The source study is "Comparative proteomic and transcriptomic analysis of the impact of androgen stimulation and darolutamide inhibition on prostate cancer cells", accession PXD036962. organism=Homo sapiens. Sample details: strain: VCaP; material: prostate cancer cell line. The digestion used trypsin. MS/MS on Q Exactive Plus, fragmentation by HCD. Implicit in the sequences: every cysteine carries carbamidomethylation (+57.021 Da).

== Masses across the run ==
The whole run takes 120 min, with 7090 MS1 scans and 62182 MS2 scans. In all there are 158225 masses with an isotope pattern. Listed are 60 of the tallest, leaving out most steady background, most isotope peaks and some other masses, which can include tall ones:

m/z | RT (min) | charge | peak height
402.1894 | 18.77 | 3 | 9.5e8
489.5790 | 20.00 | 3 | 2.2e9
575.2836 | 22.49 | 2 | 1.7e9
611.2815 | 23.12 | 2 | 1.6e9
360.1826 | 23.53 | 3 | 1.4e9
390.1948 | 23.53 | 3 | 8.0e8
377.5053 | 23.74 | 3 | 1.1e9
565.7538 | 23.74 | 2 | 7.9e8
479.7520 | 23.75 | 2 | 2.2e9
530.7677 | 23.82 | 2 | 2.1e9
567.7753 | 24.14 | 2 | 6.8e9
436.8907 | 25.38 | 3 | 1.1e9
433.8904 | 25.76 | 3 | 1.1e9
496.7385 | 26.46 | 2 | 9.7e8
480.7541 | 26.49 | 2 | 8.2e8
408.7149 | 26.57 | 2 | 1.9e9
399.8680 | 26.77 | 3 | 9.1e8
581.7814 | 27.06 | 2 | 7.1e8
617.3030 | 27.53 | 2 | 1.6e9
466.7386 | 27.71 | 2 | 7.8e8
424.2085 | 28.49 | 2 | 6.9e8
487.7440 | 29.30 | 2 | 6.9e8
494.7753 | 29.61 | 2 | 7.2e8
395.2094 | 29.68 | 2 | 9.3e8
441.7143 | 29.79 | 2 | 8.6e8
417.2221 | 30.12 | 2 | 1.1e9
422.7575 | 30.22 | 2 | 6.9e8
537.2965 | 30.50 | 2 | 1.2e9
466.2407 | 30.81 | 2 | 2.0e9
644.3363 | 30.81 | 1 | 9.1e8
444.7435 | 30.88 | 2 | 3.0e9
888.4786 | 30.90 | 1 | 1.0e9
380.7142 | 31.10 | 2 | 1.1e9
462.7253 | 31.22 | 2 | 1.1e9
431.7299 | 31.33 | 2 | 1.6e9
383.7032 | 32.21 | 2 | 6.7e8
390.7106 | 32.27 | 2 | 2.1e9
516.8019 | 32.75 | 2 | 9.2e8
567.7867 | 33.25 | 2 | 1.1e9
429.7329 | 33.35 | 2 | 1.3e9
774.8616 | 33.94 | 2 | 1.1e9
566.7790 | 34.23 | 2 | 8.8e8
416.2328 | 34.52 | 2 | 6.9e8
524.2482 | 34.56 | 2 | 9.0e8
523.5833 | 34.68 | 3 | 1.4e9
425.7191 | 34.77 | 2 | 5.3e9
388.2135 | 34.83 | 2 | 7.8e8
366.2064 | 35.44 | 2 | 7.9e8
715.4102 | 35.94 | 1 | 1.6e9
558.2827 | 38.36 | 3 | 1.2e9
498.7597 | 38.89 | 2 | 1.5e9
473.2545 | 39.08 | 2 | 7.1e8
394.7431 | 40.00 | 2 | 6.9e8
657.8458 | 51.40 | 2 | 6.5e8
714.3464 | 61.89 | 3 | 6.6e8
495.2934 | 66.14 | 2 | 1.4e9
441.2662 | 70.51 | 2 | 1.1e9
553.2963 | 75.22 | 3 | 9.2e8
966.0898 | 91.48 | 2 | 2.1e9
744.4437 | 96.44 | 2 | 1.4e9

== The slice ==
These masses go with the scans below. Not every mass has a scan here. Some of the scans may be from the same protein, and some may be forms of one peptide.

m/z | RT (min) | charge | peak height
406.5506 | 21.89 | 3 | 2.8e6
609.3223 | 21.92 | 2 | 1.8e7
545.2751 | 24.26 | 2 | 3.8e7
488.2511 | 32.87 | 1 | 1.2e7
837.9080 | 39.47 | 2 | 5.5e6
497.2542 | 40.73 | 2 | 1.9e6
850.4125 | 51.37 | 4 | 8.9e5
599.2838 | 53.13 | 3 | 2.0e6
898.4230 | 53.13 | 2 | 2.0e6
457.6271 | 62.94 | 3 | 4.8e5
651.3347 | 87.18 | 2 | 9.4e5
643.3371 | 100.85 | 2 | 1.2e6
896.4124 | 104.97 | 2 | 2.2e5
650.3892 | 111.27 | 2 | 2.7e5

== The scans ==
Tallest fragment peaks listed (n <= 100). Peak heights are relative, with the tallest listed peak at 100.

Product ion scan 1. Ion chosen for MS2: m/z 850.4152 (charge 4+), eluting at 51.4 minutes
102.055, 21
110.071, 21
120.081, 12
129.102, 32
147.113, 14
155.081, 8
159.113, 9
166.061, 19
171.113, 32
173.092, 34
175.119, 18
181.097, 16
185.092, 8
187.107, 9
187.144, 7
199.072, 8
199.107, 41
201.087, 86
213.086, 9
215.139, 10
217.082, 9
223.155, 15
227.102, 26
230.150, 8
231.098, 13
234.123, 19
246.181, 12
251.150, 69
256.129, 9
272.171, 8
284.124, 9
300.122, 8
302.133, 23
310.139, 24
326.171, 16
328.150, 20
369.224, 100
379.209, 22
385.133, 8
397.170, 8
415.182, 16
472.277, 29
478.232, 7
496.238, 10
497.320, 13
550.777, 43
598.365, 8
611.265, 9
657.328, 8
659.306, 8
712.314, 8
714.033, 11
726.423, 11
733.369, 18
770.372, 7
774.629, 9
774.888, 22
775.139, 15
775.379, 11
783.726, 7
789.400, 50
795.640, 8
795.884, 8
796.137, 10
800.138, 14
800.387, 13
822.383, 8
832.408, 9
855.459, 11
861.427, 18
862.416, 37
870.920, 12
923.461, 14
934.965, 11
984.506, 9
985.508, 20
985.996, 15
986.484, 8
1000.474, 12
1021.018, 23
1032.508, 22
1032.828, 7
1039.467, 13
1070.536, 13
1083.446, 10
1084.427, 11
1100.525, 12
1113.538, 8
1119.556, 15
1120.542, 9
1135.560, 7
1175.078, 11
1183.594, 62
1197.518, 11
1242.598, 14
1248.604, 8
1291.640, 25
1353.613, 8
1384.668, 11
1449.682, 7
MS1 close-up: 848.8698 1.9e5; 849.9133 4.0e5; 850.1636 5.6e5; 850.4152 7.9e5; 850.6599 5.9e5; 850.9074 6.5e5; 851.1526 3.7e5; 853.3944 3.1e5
Putative peptide: AETPTESVSEPEVATKQELQEEEEQTKPPR at M+2
Match confidence: 0.99
Competing matches: none
From: DNA ligase 1 (LIG1, P18858)
Matched peaks: imm(E) (102.055), int. SV-CO (159.113), int. VA (171.113), a(2) (173.092), y(1) (175.119), int. TP-H2O (181.097), int. SV (187.107), int. ES-H2O (199.072), int. TP (199.107), b(2) (201.087), int. ET-H2O (213.086), int. ES (217.082), int. EP (227.102), int. TK (230.150), int. ET (231.098), y(2) (272.171), b(3)-H2O (284.124), b(3) (302.133), int. ETP-H2O (310.139), int. PEV (326.171), int. ETP (328.150), y(3) (369.224), int. PTES (415.182), y(4) (497.320), y(5) (598.365), b(6)-H2O (611.265), y(16)^3 (657.328), y(18)^3 (714.033), y(6) (726.423), y(12)-H2O^2 (733.369), y(27)^4 (774.629), y(20)^3 (789.400), y(21)^3 (832.408), y(7) (855.459), y(22)^3 (861.427), y(14)-NH3^2 (862.416), y(14)^2 (870.920), y(24)^3 (923.461), y(15)^2 (934.965), y(8) (984.506), y(16)^2 (985.508), y(17)^2 (1021.018), y(27)^3 (1032.508), y(18)^2 (1070.536), y(9) (1113.538), y(20)-NH3^2 (1175.078), y(20)^2 (1183.594), y(10) (1242.598), y(22)^2 (1291.640), y(11)-NH3 (1353.613), y(24)^2 (1384.668)

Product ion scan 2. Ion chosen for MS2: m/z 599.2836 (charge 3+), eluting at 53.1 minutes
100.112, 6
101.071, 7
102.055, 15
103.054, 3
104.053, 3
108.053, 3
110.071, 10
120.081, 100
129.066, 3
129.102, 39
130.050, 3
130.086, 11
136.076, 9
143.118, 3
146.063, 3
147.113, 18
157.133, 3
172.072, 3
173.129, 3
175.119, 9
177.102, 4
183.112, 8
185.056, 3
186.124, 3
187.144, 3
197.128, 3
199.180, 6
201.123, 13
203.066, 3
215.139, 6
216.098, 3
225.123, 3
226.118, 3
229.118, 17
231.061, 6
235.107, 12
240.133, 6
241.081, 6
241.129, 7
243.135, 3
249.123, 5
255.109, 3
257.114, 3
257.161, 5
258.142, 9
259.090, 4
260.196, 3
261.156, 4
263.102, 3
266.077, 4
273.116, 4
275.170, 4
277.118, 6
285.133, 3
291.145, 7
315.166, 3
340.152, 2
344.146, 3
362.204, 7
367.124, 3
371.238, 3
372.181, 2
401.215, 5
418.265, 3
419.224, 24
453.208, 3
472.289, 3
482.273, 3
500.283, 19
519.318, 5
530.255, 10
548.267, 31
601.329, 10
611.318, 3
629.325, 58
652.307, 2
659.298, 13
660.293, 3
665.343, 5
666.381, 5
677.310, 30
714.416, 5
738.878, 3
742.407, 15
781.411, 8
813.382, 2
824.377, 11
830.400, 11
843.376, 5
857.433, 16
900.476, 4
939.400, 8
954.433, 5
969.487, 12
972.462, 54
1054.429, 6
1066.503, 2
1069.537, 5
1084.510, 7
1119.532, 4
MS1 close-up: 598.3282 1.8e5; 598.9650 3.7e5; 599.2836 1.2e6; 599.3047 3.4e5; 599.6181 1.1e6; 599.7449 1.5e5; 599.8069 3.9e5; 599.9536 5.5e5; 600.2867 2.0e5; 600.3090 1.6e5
Putative peptide: TRLEELDDFEEGSQK
Match confidence: 0.99
Competing matches: none
From: VPS35 endosomal protein-sorting factor-like (VPS35L, Q7Z3J2)
Matched peaks: imm(Q) (101.071), imm(E) (102.055), imm(F) (120.081), y(1)-H2O (129.102), y(1)-NH3 (130.086), y(1) (147.113), b(3)^2 (186.124), int. LD-CO (201.123), int. DD-CO (203.066), int. LE-CO (215.139), int. SQ (216.098), int. LE-H2O (225.123), int. LD (229.118), int. DD (231.061), int. DF-CO (235.107), int. EE-H2O (241.081), b(2)-NH3 (241.129), int. LE (243.135), int. FE-CO (249.123), y(2)-H2O (257.161), y(2)-NH3 (258.142), int. EE (259.090), int. DF (263.102), y(2) (275.170), int. FE (277.118), b(5)^2 (315.166), int. LDD (344.146), y(3) (362.204), b(3) (371.238), y(4)-H2O (401.215), y(4) (419.224), a(4) (472.289), b(4)-H2O (482.273), b(4) (500.283), y(5)-H2O (530.255), y(5) (548.267), a(5) (601.329), b(5)-H2O (611.318), b(5) (629.325), y(6)-H2O (659.298), y(6) (677.310), a(6) (714.416), b(6) (742.407), y(7) (824.377), b(7) (857.433), y(8) (939.400), b(8) (972.462), y(9) (1054.429), b(9) (1119.532)

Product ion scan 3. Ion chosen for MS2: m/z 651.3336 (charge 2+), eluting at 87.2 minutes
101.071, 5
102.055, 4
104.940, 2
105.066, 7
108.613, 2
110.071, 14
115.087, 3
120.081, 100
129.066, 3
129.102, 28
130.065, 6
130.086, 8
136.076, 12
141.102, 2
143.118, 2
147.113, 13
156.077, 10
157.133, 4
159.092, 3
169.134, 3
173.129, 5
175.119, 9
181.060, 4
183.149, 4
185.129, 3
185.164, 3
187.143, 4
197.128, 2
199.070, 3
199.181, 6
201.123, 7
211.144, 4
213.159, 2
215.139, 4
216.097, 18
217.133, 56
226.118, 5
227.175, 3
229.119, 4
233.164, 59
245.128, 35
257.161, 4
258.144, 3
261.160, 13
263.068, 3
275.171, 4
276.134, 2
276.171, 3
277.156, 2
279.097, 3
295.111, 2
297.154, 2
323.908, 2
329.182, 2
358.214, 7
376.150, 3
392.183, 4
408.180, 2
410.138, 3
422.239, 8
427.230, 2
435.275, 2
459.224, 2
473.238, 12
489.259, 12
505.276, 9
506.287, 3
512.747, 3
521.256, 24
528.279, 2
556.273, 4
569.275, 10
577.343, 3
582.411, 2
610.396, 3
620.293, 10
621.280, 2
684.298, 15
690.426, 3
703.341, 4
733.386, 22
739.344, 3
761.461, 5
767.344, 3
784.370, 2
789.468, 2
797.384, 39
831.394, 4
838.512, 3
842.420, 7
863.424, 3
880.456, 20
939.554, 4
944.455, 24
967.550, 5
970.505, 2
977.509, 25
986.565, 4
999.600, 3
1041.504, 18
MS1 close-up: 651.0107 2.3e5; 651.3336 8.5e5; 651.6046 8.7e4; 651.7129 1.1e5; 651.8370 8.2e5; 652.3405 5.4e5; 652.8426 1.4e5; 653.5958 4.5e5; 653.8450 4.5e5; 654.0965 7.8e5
Putative peptide: FLPFLDM[+15.9949]FQK
Match confidence: 0.99
Competing matches: none
From: VPS35 endosomal protein-sorting factor-like (VPS35L, Q7Z3J2)
Matched peaks: imm(Q) (101.071), imm(F) (120.081), y(1)-H2O (129.102), y(1)-NH3 (130.086), y(1) (147.113), int. LP-CO (183.149), int. LD-CO (201.123), int. LP (211.144), int. PF-CO (217.133), int. LD (229.119), a(2) (233.164), int. PF (245.128), y(2)-H2O (257.161), y(2)-NH3 (258.144), b(2) (261.160), int. DM[+15.9949] (263.068), y(2) (275.171), int. FQ (276.134), int. M[+15.9949]F (295.111), b(3) (358.214), int. LDM[+15.9949] (376.150), int. DM[+15.9949]F (410.138), y(3) (422.239), int. PFLD (473.238), y(8)-CH4SO^2 (489.259), b(4) (505.276), y(8)-NH3^2 (512.747), y(8)^2 (521.256), y(4) (569.275), y(5) (684.298), b(6) (733.386), int. PFLDM[+15.9949]F (767.344), y(6) (797.384), y(7)-CH4SO (880.456), y(7) (944.455), y(8)-CH4SO (977.509), y(8) (1041.504)

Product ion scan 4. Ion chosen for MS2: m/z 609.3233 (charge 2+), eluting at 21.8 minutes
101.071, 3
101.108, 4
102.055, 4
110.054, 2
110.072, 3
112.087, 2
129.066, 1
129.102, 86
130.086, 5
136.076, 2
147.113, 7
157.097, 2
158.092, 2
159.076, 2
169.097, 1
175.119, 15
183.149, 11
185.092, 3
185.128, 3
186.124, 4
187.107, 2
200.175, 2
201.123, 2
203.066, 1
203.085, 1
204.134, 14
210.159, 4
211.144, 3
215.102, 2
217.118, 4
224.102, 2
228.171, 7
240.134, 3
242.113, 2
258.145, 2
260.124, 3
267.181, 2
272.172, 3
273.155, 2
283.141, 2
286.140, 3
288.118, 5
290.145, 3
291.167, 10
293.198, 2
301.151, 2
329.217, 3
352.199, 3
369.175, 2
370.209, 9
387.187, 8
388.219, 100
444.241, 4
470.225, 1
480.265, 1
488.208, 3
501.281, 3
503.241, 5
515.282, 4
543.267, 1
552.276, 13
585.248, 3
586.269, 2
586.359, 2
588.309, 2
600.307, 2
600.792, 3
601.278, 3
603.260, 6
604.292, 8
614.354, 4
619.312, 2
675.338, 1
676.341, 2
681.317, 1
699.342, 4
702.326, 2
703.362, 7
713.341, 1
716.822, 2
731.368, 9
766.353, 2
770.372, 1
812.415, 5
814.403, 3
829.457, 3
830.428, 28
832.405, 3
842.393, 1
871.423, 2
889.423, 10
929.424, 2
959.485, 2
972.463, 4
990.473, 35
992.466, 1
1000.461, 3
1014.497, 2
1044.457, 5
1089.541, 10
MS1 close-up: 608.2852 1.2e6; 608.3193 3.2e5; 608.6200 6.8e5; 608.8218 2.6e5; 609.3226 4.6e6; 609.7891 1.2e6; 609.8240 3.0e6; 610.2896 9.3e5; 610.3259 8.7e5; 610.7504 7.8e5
Putative peptide: KVTGEVTDPSGK
Match confidence: 0.99
Competing matches: none
From: Oxysterol-binding protein 1 (OSBP, P22059)
Matched peaks: a(1) (101.108), imm(E) (102.055), y(1)-H2O (129.102), y(1)-NH3 (130.086), y(1) (147.113), int. PS-CO (157.097), int. TG (159.076), int. PS (185.092), y(2)-H2O (186.124), y(2)-NH3 (187.107), a(2) (200.175), int. VT (201.123), y(2) (204.134), b(2)-H2O (210.159), b(2)-NH3 (211.144), int. PSG-H2O (224.102), b(2) (228.171), int. VTG-H2O (240.134), int. PSG (242.113), int. VTG (258.145), y(3)-H2O (273.155), int. GEV (286.140), int. TGE (288.118), y(3) (291.167), b(3) (329.217), y(4)-H2O (370.209), int. VTGE (387.187), y(4) (388.219), y(5) (503.241), b(5) (515.282), a(6) (586.359), y(6) (604.292), b(6) (614.354), y(7) (703.362), b(8)-H2O (812.415), b(8) (830.428), y(8) (832.405), y(9)-H2O (871.423), y(9) (889.423), y(10)-H2O (972.463), y(10) (990.473), y(11) (1089.541)

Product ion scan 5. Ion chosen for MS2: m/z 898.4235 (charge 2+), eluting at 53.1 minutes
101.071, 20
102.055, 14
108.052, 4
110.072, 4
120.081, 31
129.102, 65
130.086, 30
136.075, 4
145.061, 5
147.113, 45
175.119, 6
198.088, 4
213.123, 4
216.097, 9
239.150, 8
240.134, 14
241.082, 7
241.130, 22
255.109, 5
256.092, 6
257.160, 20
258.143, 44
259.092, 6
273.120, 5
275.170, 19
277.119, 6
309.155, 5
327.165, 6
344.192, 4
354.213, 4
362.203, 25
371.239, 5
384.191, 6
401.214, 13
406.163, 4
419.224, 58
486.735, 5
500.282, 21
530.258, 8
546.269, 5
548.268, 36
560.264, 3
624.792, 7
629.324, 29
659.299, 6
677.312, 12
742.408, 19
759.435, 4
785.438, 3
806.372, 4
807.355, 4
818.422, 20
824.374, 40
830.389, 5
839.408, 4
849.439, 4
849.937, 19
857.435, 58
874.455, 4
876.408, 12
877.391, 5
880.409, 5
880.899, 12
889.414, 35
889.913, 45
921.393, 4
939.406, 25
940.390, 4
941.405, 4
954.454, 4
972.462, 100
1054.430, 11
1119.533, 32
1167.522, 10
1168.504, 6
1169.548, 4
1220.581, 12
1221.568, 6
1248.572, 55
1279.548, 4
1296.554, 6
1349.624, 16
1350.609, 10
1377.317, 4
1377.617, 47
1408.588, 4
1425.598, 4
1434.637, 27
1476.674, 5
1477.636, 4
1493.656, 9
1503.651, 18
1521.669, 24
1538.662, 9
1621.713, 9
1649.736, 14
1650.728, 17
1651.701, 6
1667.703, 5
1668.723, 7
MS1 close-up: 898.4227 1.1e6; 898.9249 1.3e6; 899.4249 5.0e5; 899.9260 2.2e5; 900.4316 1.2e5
The same neutral mass as scan 2, in a different charge state and at about the same time. The peaks in common include scan 2's y(2), y(3), y(4), y(5), y(6), y(7), y(8) and y(9).
Putative peptide: TRLEELDDFEEGSQK
Match confidence: 0.99
Competing matches: none
From: VPS35 endosomal protein-sorting factor-like (VPS35L, Q7Z3J2)
Matched peaks: imm(Q) (101.071), imm(E) (102.055), imm(F) (120.081), y(1)-H2O (129.102), y(1)-NH3 (130.086), int. GS (145.061), y(1) (147.113), int. SQ-H2O (198.088), int. SQ (216.097), int. EE-H2O (241.082), b(2)-NH3 (241.130), int. GSQ-H2O (255.109), y(2)-H2O (257.160), y(2)-NH3 (258.143), int. EE (259.092), int. GSQ (273.120), y(2) (275.170), int. FE (277.119), y(3)-H2O (344.192), b(3)-NH3 (354.213), y(3) (362.203), b(3) (371.239), y(4)-H2O (401.214), int. FEE (406.163), y(4) (419.224), b(8)^2 (486.735), b(4) (500.282), y(5)-H2O (530.258), y(5) (548.268), b(9)^2 (560.264), b(10)^2 (624.792), b(5) (629.324), y(6)-H2O (659.299), y(6) (677.312), b(6) (742.408), y(7)-H2O (806.372), y(7)-NH3 (807.355), y(7) (824.374), b(7) (857.435), prec-H2O^2 (889.414), prec-NH3^2 (889.913), y(8)-H2O (921.393), y(8) (939.406), b(8)-H2O (954.454), b(8) (972.462), y(9) (1054.430), b(9) (1119.533), y(10) (1167.522), a(10) (1220.581), b(10) (1248.572), y(11) (1296.554), a(11) (1349.624), b(11) (1377.617), y(12) (1425.598), b(12) (1434.637), b(13)-H2O (1503.651), b(13) (1521.669), b(14) (1649.736), b(14) 13C (1650.728)

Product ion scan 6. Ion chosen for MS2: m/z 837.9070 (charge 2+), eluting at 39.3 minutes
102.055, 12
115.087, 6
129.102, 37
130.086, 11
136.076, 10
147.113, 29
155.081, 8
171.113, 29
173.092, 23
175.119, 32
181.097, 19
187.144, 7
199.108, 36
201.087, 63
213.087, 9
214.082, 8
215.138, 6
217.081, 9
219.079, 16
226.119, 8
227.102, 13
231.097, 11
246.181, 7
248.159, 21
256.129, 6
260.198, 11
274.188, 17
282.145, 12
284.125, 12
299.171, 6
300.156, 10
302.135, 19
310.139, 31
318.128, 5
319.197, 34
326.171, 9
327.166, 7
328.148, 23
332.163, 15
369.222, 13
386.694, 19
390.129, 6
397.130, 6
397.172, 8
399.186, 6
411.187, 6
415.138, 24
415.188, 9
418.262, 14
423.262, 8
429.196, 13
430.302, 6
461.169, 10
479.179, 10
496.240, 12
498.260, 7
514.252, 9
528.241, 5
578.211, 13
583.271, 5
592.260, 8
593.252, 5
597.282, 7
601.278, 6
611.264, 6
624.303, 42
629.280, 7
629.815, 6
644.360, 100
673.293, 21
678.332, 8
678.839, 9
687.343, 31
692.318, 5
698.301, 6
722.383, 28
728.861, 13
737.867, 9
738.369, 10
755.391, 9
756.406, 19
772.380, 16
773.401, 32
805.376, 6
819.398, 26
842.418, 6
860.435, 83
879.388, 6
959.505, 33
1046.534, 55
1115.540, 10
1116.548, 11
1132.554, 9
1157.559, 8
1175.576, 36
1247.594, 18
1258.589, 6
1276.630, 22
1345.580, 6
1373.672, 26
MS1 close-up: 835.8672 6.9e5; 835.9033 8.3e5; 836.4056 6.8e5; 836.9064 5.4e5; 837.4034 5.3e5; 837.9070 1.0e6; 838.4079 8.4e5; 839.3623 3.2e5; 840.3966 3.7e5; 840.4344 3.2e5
Putative peptide: AETPTESVSEPEVATK
Match confidence: 0.99
Competing matches: none
From: DNA ligase 1 (LIG1, P18858)
Matched peaks: imm(E) (102.055), y(1)-H2O (129.102), y(1)-NH3 (130.086), y(1) (147.113), int. VA (171.113), a(2) (173.092), int. TP-H2O (181.097), int. TP (199.108), b(2) (201.087), int. ET-H2O (213.087), int. ES (217.081), int. EP (227.102), int. ET (231.097), y(2) (248.159), int. TPT-H2O (282.145), b(3)-H2O (284.125), int. TPT (300.156), b(3) (302.135), int. ETP-H2O (310.139), int. TES (318.128), y(3) (319.197), int. PEV (326.171), int. ETP (328.148), b(4) (399.186), y(4) (418.262), int. ETPT (429.196), int. PTESV (514.252), a(6) (601.278), b(6)-H2O (611.264), b(6) (629.280), y(12)-H2O^2 (629.815), y(6) (644.360), y(13)-H2O^2 (678.332), y(13)-H2O^2 13C (678.839), y(13)^2 (687.343), b(7)-H2O (698.301), y(14)-H2O^2 (728.861), y(14)^2 (737.867), y(14)^2 13C (738.369), y(7)-H2O (755.391), y(7) (773.401), y(8)-H2O (842.418), y(8) (860.435), y(9) (959.505), y(10) (1046.534), y(11)-H2O (1157.559), y(11) (1175.576), y(12) (1276.630), y(13) (1373.672)

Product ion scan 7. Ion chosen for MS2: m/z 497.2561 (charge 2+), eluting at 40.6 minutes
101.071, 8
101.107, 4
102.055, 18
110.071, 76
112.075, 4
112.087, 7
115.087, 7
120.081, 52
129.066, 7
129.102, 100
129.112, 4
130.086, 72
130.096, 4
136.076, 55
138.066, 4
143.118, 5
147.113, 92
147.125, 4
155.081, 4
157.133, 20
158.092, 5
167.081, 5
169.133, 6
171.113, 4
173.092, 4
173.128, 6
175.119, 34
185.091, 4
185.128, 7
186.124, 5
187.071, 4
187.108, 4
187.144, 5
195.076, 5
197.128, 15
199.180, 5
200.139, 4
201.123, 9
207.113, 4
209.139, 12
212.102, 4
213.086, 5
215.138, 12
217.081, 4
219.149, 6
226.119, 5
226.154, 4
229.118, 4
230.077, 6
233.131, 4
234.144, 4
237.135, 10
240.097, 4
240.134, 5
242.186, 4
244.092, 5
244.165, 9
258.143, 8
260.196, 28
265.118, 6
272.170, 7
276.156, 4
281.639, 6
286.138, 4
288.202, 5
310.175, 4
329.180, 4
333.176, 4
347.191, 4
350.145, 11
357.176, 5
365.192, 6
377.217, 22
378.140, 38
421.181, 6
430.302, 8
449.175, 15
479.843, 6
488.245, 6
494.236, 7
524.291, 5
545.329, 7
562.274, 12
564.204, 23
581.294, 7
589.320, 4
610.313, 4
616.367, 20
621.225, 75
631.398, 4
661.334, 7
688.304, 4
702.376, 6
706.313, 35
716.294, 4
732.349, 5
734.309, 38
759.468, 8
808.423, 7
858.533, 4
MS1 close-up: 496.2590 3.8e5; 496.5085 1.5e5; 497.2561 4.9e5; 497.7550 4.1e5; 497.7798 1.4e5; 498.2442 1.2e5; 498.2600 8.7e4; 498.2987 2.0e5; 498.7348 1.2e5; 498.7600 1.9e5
Putative peptide: [-17.0265]-QEHADGLLK
Match confidence: 0.99
Competing matches: none
From: Probable ATP-dependent RNA helicase DDX46 (DDX46, Q7L014)
Matched peaks: imm(Q) (101.071), imm(K) (101.107), imm(E) (102.055), imm(H) (110.071), y(1)-H2O (129.102), y(1)-NH3 (130.086), int. GL-CO (143.118), y(1) (147.113), int. GL (171.113), int. AD (187.071), a(2) (213.086), y(2)-H2O (242.186), int. ADG (244.092), y(2) (260.196), int. DGL (286.138), a(3) (350.145), int. ADGL (357.176), y(7)^2 (377.217), b(3) (378.140), a(4) (421.181), y(4) (430.302), b(4) (449.175), prec-H2O^2 (488.245), y(5) (545.329), b(5) (564.204), y(6) (616.367), b(6) (621.225), a(7) (706.313), b(7)-H2O (716.294), b(7) (734.309)

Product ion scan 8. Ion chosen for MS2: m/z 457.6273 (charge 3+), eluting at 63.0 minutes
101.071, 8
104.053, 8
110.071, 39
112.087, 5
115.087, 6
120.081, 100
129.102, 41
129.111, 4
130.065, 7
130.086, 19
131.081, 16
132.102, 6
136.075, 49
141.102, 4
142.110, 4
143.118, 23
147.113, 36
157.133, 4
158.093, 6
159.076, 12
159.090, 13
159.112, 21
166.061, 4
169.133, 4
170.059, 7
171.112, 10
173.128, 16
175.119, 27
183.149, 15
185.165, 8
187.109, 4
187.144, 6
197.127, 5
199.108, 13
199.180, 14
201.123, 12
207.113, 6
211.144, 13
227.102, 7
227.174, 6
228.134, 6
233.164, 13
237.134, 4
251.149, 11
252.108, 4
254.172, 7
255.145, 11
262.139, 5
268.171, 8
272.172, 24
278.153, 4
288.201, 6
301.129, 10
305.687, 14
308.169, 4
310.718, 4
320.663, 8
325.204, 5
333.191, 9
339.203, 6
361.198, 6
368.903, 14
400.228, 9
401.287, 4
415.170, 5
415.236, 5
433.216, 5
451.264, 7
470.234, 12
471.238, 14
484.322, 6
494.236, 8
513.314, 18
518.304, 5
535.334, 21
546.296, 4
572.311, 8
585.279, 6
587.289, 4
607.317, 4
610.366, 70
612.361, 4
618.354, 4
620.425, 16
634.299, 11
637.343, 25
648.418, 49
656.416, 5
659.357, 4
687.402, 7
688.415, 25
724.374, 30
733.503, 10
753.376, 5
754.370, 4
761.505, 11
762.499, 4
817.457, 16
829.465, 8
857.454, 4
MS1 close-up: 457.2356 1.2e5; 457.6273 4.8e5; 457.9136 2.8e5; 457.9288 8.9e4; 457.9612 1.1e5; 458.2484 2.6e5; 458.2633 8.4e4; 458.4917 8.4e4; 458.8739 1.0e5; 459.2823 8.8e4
Putative peptide: PARPLLLPLQPR
Match confidence: 0.99
Competing matches: none
From: AP-5 complex subunit beta-1 (AP5B1, Q2VPB7)
Matched peaks: imm(Q) (101.071), imm(R-NH3) (112.087), a(2) (141.102), y(1)-NH3 (158.093), y(1) (175.119), y(2)-NH3 (255.145), b(5)^2 (268.171), y(2) (272.172), y(5)^2 (305.687), b(3)-NH3 (308.169), int. PLQ (339.203), y(3) (400.228), y(4) (513.314), b(5)-NH3 (518.304), b(5) (535.334), y(5) (610.366), a(6) (620.425), b(6) (648.418), a(7) (733.503), b(7) (761.505)

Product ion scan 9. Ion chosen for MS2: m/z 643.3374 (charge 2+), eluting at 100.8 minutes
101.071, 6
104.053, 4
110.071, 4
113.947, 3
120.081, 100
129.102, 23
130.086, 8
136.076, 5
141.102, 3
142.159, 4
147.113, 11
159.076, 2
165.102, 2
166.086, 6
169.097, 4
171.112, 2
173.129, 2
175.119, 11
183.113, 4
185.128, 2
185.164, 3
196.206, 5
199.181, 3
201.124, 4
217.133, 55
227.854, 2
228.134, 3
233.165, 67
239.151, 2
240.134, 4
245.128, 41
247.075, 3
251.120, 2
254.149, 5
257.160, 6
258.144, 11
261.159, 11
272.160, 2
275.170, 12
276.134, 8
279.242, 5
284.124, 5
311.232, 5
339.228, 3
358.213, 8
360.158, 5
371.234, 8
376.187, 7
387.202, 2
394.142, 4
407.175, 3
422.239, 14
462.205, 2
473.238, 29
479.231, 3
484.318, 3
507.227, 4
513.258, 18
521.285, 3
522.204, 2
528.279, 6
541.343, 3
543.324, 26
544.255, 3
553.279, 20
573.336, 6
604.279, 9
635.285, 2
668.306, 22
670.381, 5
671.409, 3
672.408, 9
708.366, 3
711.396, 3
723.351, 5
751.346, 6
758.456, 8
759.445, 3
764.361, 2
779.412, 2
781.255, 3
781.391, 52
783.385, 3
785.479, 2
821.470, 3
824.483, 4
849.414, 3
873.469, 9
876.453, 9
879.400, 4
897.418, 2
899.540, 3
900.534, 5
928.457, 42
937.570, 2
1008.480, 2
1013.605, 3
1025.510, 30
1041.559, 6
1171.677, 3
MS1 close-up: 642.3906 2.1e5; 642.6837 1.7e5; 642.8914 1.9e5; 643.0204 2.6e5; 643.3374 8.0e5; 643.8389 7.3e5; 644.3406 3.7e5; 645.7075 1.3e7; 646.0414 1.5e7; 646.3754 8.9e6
Relative to scan 3, this peptide measures about 15.99 Da lighter. Recurring here: scan 3's b(2), b(3), y(1), y(2) and y(3). Moved by the same mass: that scan's y(4) to 553.279, y(5) to 668.306, y(6) to 781.391, y(7) to 928.457, y(8) to 1025.510.
Putative peptide: FLPFLDMFQK
Match confidence: 0.99
Competing matches: none
From: VPS35 endosomal protein-sorting factor-like (VPS35L, Q7Z3J2)
Matched peaks: imm(Q) (101.071), imm(M) (104.053), imm(F) (120.081), y(1)-H2O (129.102), y(1)-NH3 (130.086), y(1) (147.113), int. PF-CO (217.133), a(2) (233.165), int. PF (245.128), int. DM (247.075), y(2)-H2O (257.160), y(2)-NH3 (258.144), b(2) (261.159), y(2) (275.170), int. FQ (276.134), b(3) (358.213), int. LDM (360.158), int. FLD (376.187), int. DMF (394.142), int. MFQ (407.175), y(3) (422.239), int. PFLD (473.238), int. FLDM (507.227), y(8)^2 (513.258), int. DMFQ (522.204), y(4) (553.279), int. PFLDM (604.279), y(5) (668.306), int. PFLDMF (751.346), y(6)-NH3 (764.361), y(6) (781.391), y(7) (928.457), y(8)-NH3 (1008.480), y(8) (1025.510)

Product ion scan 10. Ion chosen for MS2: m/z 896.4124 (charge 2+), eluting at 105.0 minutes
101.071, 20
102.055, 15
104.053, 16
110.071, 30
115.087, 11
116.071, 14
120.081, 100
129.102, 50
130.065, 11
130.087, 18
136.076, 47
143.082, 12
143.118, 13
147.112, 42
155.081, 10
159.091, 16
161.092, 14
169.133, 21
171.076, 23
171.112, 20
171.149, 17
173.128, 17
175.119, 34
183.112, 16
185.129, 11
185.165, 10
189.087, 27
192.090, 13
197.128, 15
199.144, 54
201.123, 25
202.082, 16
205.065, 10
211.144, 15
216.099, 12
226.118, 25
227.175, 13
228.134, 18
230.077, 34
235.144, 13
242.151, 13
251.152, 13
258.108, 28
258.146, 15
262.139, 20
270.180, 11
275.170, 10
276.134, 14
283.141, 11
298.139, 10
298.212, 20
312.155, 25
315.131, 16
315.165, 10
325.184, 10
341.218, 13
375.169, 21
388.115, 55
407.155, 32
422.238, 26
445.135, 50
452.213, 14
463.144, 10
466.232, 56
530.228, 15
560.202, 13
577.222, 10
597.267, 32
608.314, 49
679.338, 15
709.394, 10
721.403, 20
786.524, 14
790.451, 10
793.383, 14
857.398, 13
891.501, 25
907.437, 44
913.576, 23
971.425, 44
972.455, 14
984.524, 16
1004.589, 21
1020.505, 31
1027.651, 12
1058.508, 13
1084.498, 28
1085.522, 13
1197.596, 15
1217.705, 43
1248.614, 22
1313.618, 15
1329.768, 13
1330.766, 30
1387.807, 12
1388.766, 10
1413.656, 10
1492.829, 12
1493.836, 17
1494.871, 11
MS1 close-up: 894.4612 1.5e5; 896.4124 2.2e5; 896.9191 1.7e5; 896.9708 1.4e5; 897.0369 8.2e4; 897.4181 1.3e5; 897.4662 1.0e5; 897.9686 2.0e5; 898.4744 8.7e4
Putative peptide: STSGFDIINM[+15.9949]LMGFDK
Match confidence: 0.90
Competing matches: none
From: Armadillo-like helical domain-containing protein 3 (ARMH3, Q5T2E6)
Matched peaks: imm(M) (104.053), imm(F) (120.081), y(1)-H2O (129.102), y(1)-NH3 (130.087), y(1) (147.112), a(2) (161.092), b(2)-H2O (171.076), b(2) (189.087), b(3)-H2O (258.108), y(2) (262.139), b(4)-H2O (315.131), int. IIN (341.218), int. INM[+15.9949] (375.169), int. SGFD (407.155), y(4) (466.232), b(6)-H2O (577.222), y(5) (597.267), y(14)-H2O^2 (793.383), y(7) (857.398), y(8)-CH4SO (907.437), y(8) (971.425), y(9) (1084.498), y(10) (1197.596)
Probable co-eluting peptide: EEM[+15.9949]GIGGVLGLLWFQK (2+, m/z 896.97): y(2) (275.170), y(3) (422.238), y(4) (608.314), y(5) (721.403), y(7) (891.501), y(8) (1004.589), y(11) (1217.705), y(13) (1387.807)

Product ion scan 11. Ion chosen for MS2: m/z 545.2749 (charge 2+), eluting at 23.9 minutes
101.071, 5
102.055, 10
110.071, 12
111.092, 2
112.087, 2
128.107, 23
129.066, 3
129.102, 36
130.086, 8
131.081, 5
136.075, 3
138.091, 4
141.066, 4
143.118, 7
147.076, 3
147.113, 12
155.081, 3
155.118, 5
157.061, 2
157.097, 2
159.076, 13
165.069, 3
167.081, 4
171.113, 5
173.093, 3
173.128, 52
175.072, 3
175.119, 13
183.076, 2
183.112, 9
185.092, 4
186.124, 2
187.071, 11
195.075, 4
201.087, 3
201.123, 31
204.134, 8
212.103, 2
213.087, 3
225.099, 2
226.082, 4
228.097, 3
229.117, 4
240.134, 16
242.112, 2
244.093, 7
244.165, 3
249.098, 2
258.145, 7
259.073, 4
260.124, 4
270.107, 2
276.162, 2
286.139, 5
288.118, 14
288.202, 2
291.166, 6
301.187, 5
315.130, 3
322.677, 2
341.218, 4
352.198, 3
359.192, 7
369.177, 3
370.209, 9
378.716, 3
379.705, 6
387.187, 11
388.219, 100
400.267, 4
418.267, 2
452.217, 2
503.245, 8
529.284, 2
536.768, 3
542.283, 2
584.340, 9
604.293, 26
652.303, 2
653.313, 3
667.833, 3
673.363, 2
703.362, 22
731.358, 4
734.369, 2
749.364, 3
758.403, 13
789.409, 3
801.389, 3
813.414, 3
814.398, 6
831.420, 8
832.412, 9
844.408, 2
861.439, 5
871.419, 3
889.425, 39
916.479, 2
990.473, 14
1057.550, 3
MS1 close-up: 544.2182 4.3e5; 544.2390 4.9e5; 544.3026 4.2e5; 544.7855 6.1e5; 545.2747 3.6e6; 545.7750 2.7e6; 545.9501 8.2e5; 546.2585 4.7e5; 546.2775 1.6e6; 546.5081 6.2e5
Compared with scan 4, this peptide measures about 128.10 Da lighter. Shared peaks include that scan's y(2), y(3), y(4), y(5), y(6), y(7), y(9) and y(10). Moved by the same mass: that scan's b(3) to 201.123 (b(2) here), b(5) to 387.187 (b(4) here).
Putative peptide: VTGEVTDPSGK
Match confidence: 0.99
Competing matches: none
From: Oxysterol-binding protein 1 (OSBP, P22059)
Matched peaks: imm(E) (102.055), y(1)-H2O (129.102), y(1)-NH3 (130.086), int. TG-CO (131.081), int. TG-H2O (141.066), y(1) (147.113), int. PS-CO (157.097), int. TG (159.076), int. PS-H2O (167.081), a(2) (173.128), b(2)-H2O (183.112), int. PS (185.092), y(2)-H2O (186.124), int. GE (187.071), b(2) (201.123), y(2) (204.134), int. DP (213.087), int. EV (229.117), b(3)-H2O (240.134), int. PSG (242.112), b(3) (258.145), int. TGE-H2O (270.107), int. GEV (286.139), int. TGE (288.118), y(3) (291.166), a(4) (359.192), b(4)-H2O (369.177), y(4)-H2O (370.209), b(4) (387.187), y(4) (388.219), y(5) (503.245), y(6) (604.293), y(7) (703.362), y(8)-H2O (814.398), y(9)-H2O (871.419), y(9) (889.425), y(10) (990.473)

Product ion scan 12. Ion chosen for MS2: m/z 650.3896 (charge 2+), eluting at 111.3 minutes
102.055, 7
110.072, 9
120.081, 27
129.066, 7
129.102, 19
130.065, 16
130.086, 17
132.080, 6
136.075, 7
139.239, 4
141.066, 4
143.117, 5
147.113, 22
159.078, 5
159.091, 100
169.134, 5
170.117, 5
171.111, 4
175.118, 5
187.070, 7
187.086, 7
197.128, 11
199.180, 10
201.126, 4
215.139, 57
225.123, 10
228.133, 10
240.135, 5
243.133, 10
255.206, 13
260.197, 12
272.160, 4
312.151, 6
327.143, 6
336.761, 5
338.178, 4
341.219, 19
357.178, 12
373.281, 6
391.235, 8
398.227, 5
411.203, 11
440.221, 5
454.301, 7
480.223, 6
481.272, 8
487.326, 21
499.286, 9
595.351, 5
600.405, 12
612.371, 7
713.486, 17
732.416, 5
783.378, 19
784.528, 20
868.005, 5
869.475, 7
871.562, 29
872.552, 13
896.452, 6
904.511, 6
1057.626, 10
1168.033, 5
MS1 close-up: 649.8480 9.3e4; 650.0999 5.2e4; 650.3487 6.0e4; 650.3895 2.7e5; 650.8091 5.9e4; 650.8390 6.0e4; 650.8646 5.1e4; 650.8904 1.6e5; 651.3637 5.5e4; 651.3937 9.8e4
Putative peptide: ELWSALINLLK
Match confidence: 0.99
Competing matches: none
From: Armadillo-like helical domain-containing protein 3 (ARMH3, Q5T2E6)
Matched peaks: a(1) (102.055), y(1)-H2O (129.102), y(1)-NH3 (130.086), int. SA-H2O (141.066), y(1) (147.113), int. SA (159.078), imm(W) (159.091), a(2) (215.139), b(2)-H2O (225.123), int. IN (228.133), b(2) (243.133), y(2) (260.197), int. SAL (272.160), int. LIN (341.219), y(3) (373.281), b(3)-H2O (411.203), int. LINL (454.301), y(4) (487.326), y(5) (600.405), y(6) (713.486), y(7) (784.528), y(8) (871.562), y(9) (1057.626)

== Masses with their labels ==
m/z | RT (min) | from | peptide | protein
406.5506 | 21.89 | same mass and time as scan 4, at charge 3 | KVTGEVTDPSGK | OSBP
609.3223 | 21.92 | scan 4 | KVTGEVTDPSGK | OSBP
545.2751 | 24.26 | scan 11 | VTGEVTDPSGK | OSBP
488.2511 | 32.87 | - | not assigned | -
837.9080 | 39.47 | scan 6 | AETPTESVSEPEVATK | LIG1
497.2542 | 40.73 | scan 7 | [-17.0265]-QEHADGLLK | DDX46
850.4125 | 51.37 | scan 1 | AETPTESVSEPEVATKQELQEEEEQTKPPR at M+2 | LIG1
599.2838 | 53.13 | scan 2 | TRLEELDDFEEGSQK | VPS35L
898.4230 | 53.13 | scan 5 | TRLEELDDFEEGSQK | VPS35L
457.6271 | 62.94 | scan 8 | PARPLLLPLQPR | AP5B1
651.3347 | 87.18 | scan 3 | FLPFLDM[+15.9949]FQK | VPS35L
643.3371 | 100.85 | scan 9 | FLPFLDMFQK | VPS35L
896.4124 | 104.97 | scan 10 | STSGFDIINM[+15.9949]LMGFDK | ARMH3
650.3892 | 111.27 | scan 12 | ELWSALINLLK | ARMH3

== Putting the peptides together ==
- Scans 1 and 6: 2 peptides of DNA ligase 1 (LIG1, P18858). These scans cover residues 193-222 of its 919 residues.
- Scans 2, 3, 5 and 9: 2 peptides of VPS35 endosomal protein-sorting factor-like (VPS35L, Q7Z3J2). These scans cover residues 160-174 and 569-578 of its 963 residues.
- Scans 4 and 11: 2 peptides of Oxysterol-binding protein 1 (OSBP, P22059). These scans cover residues 626-637 of its 807 residues.
- Scans 10 and 12: 2 peptides of Armadillo-like helical domain-containing protein 3 (ARMH3, Q5T2E6). These scans cover residues 117-132 and 495-505 of its 689 residues.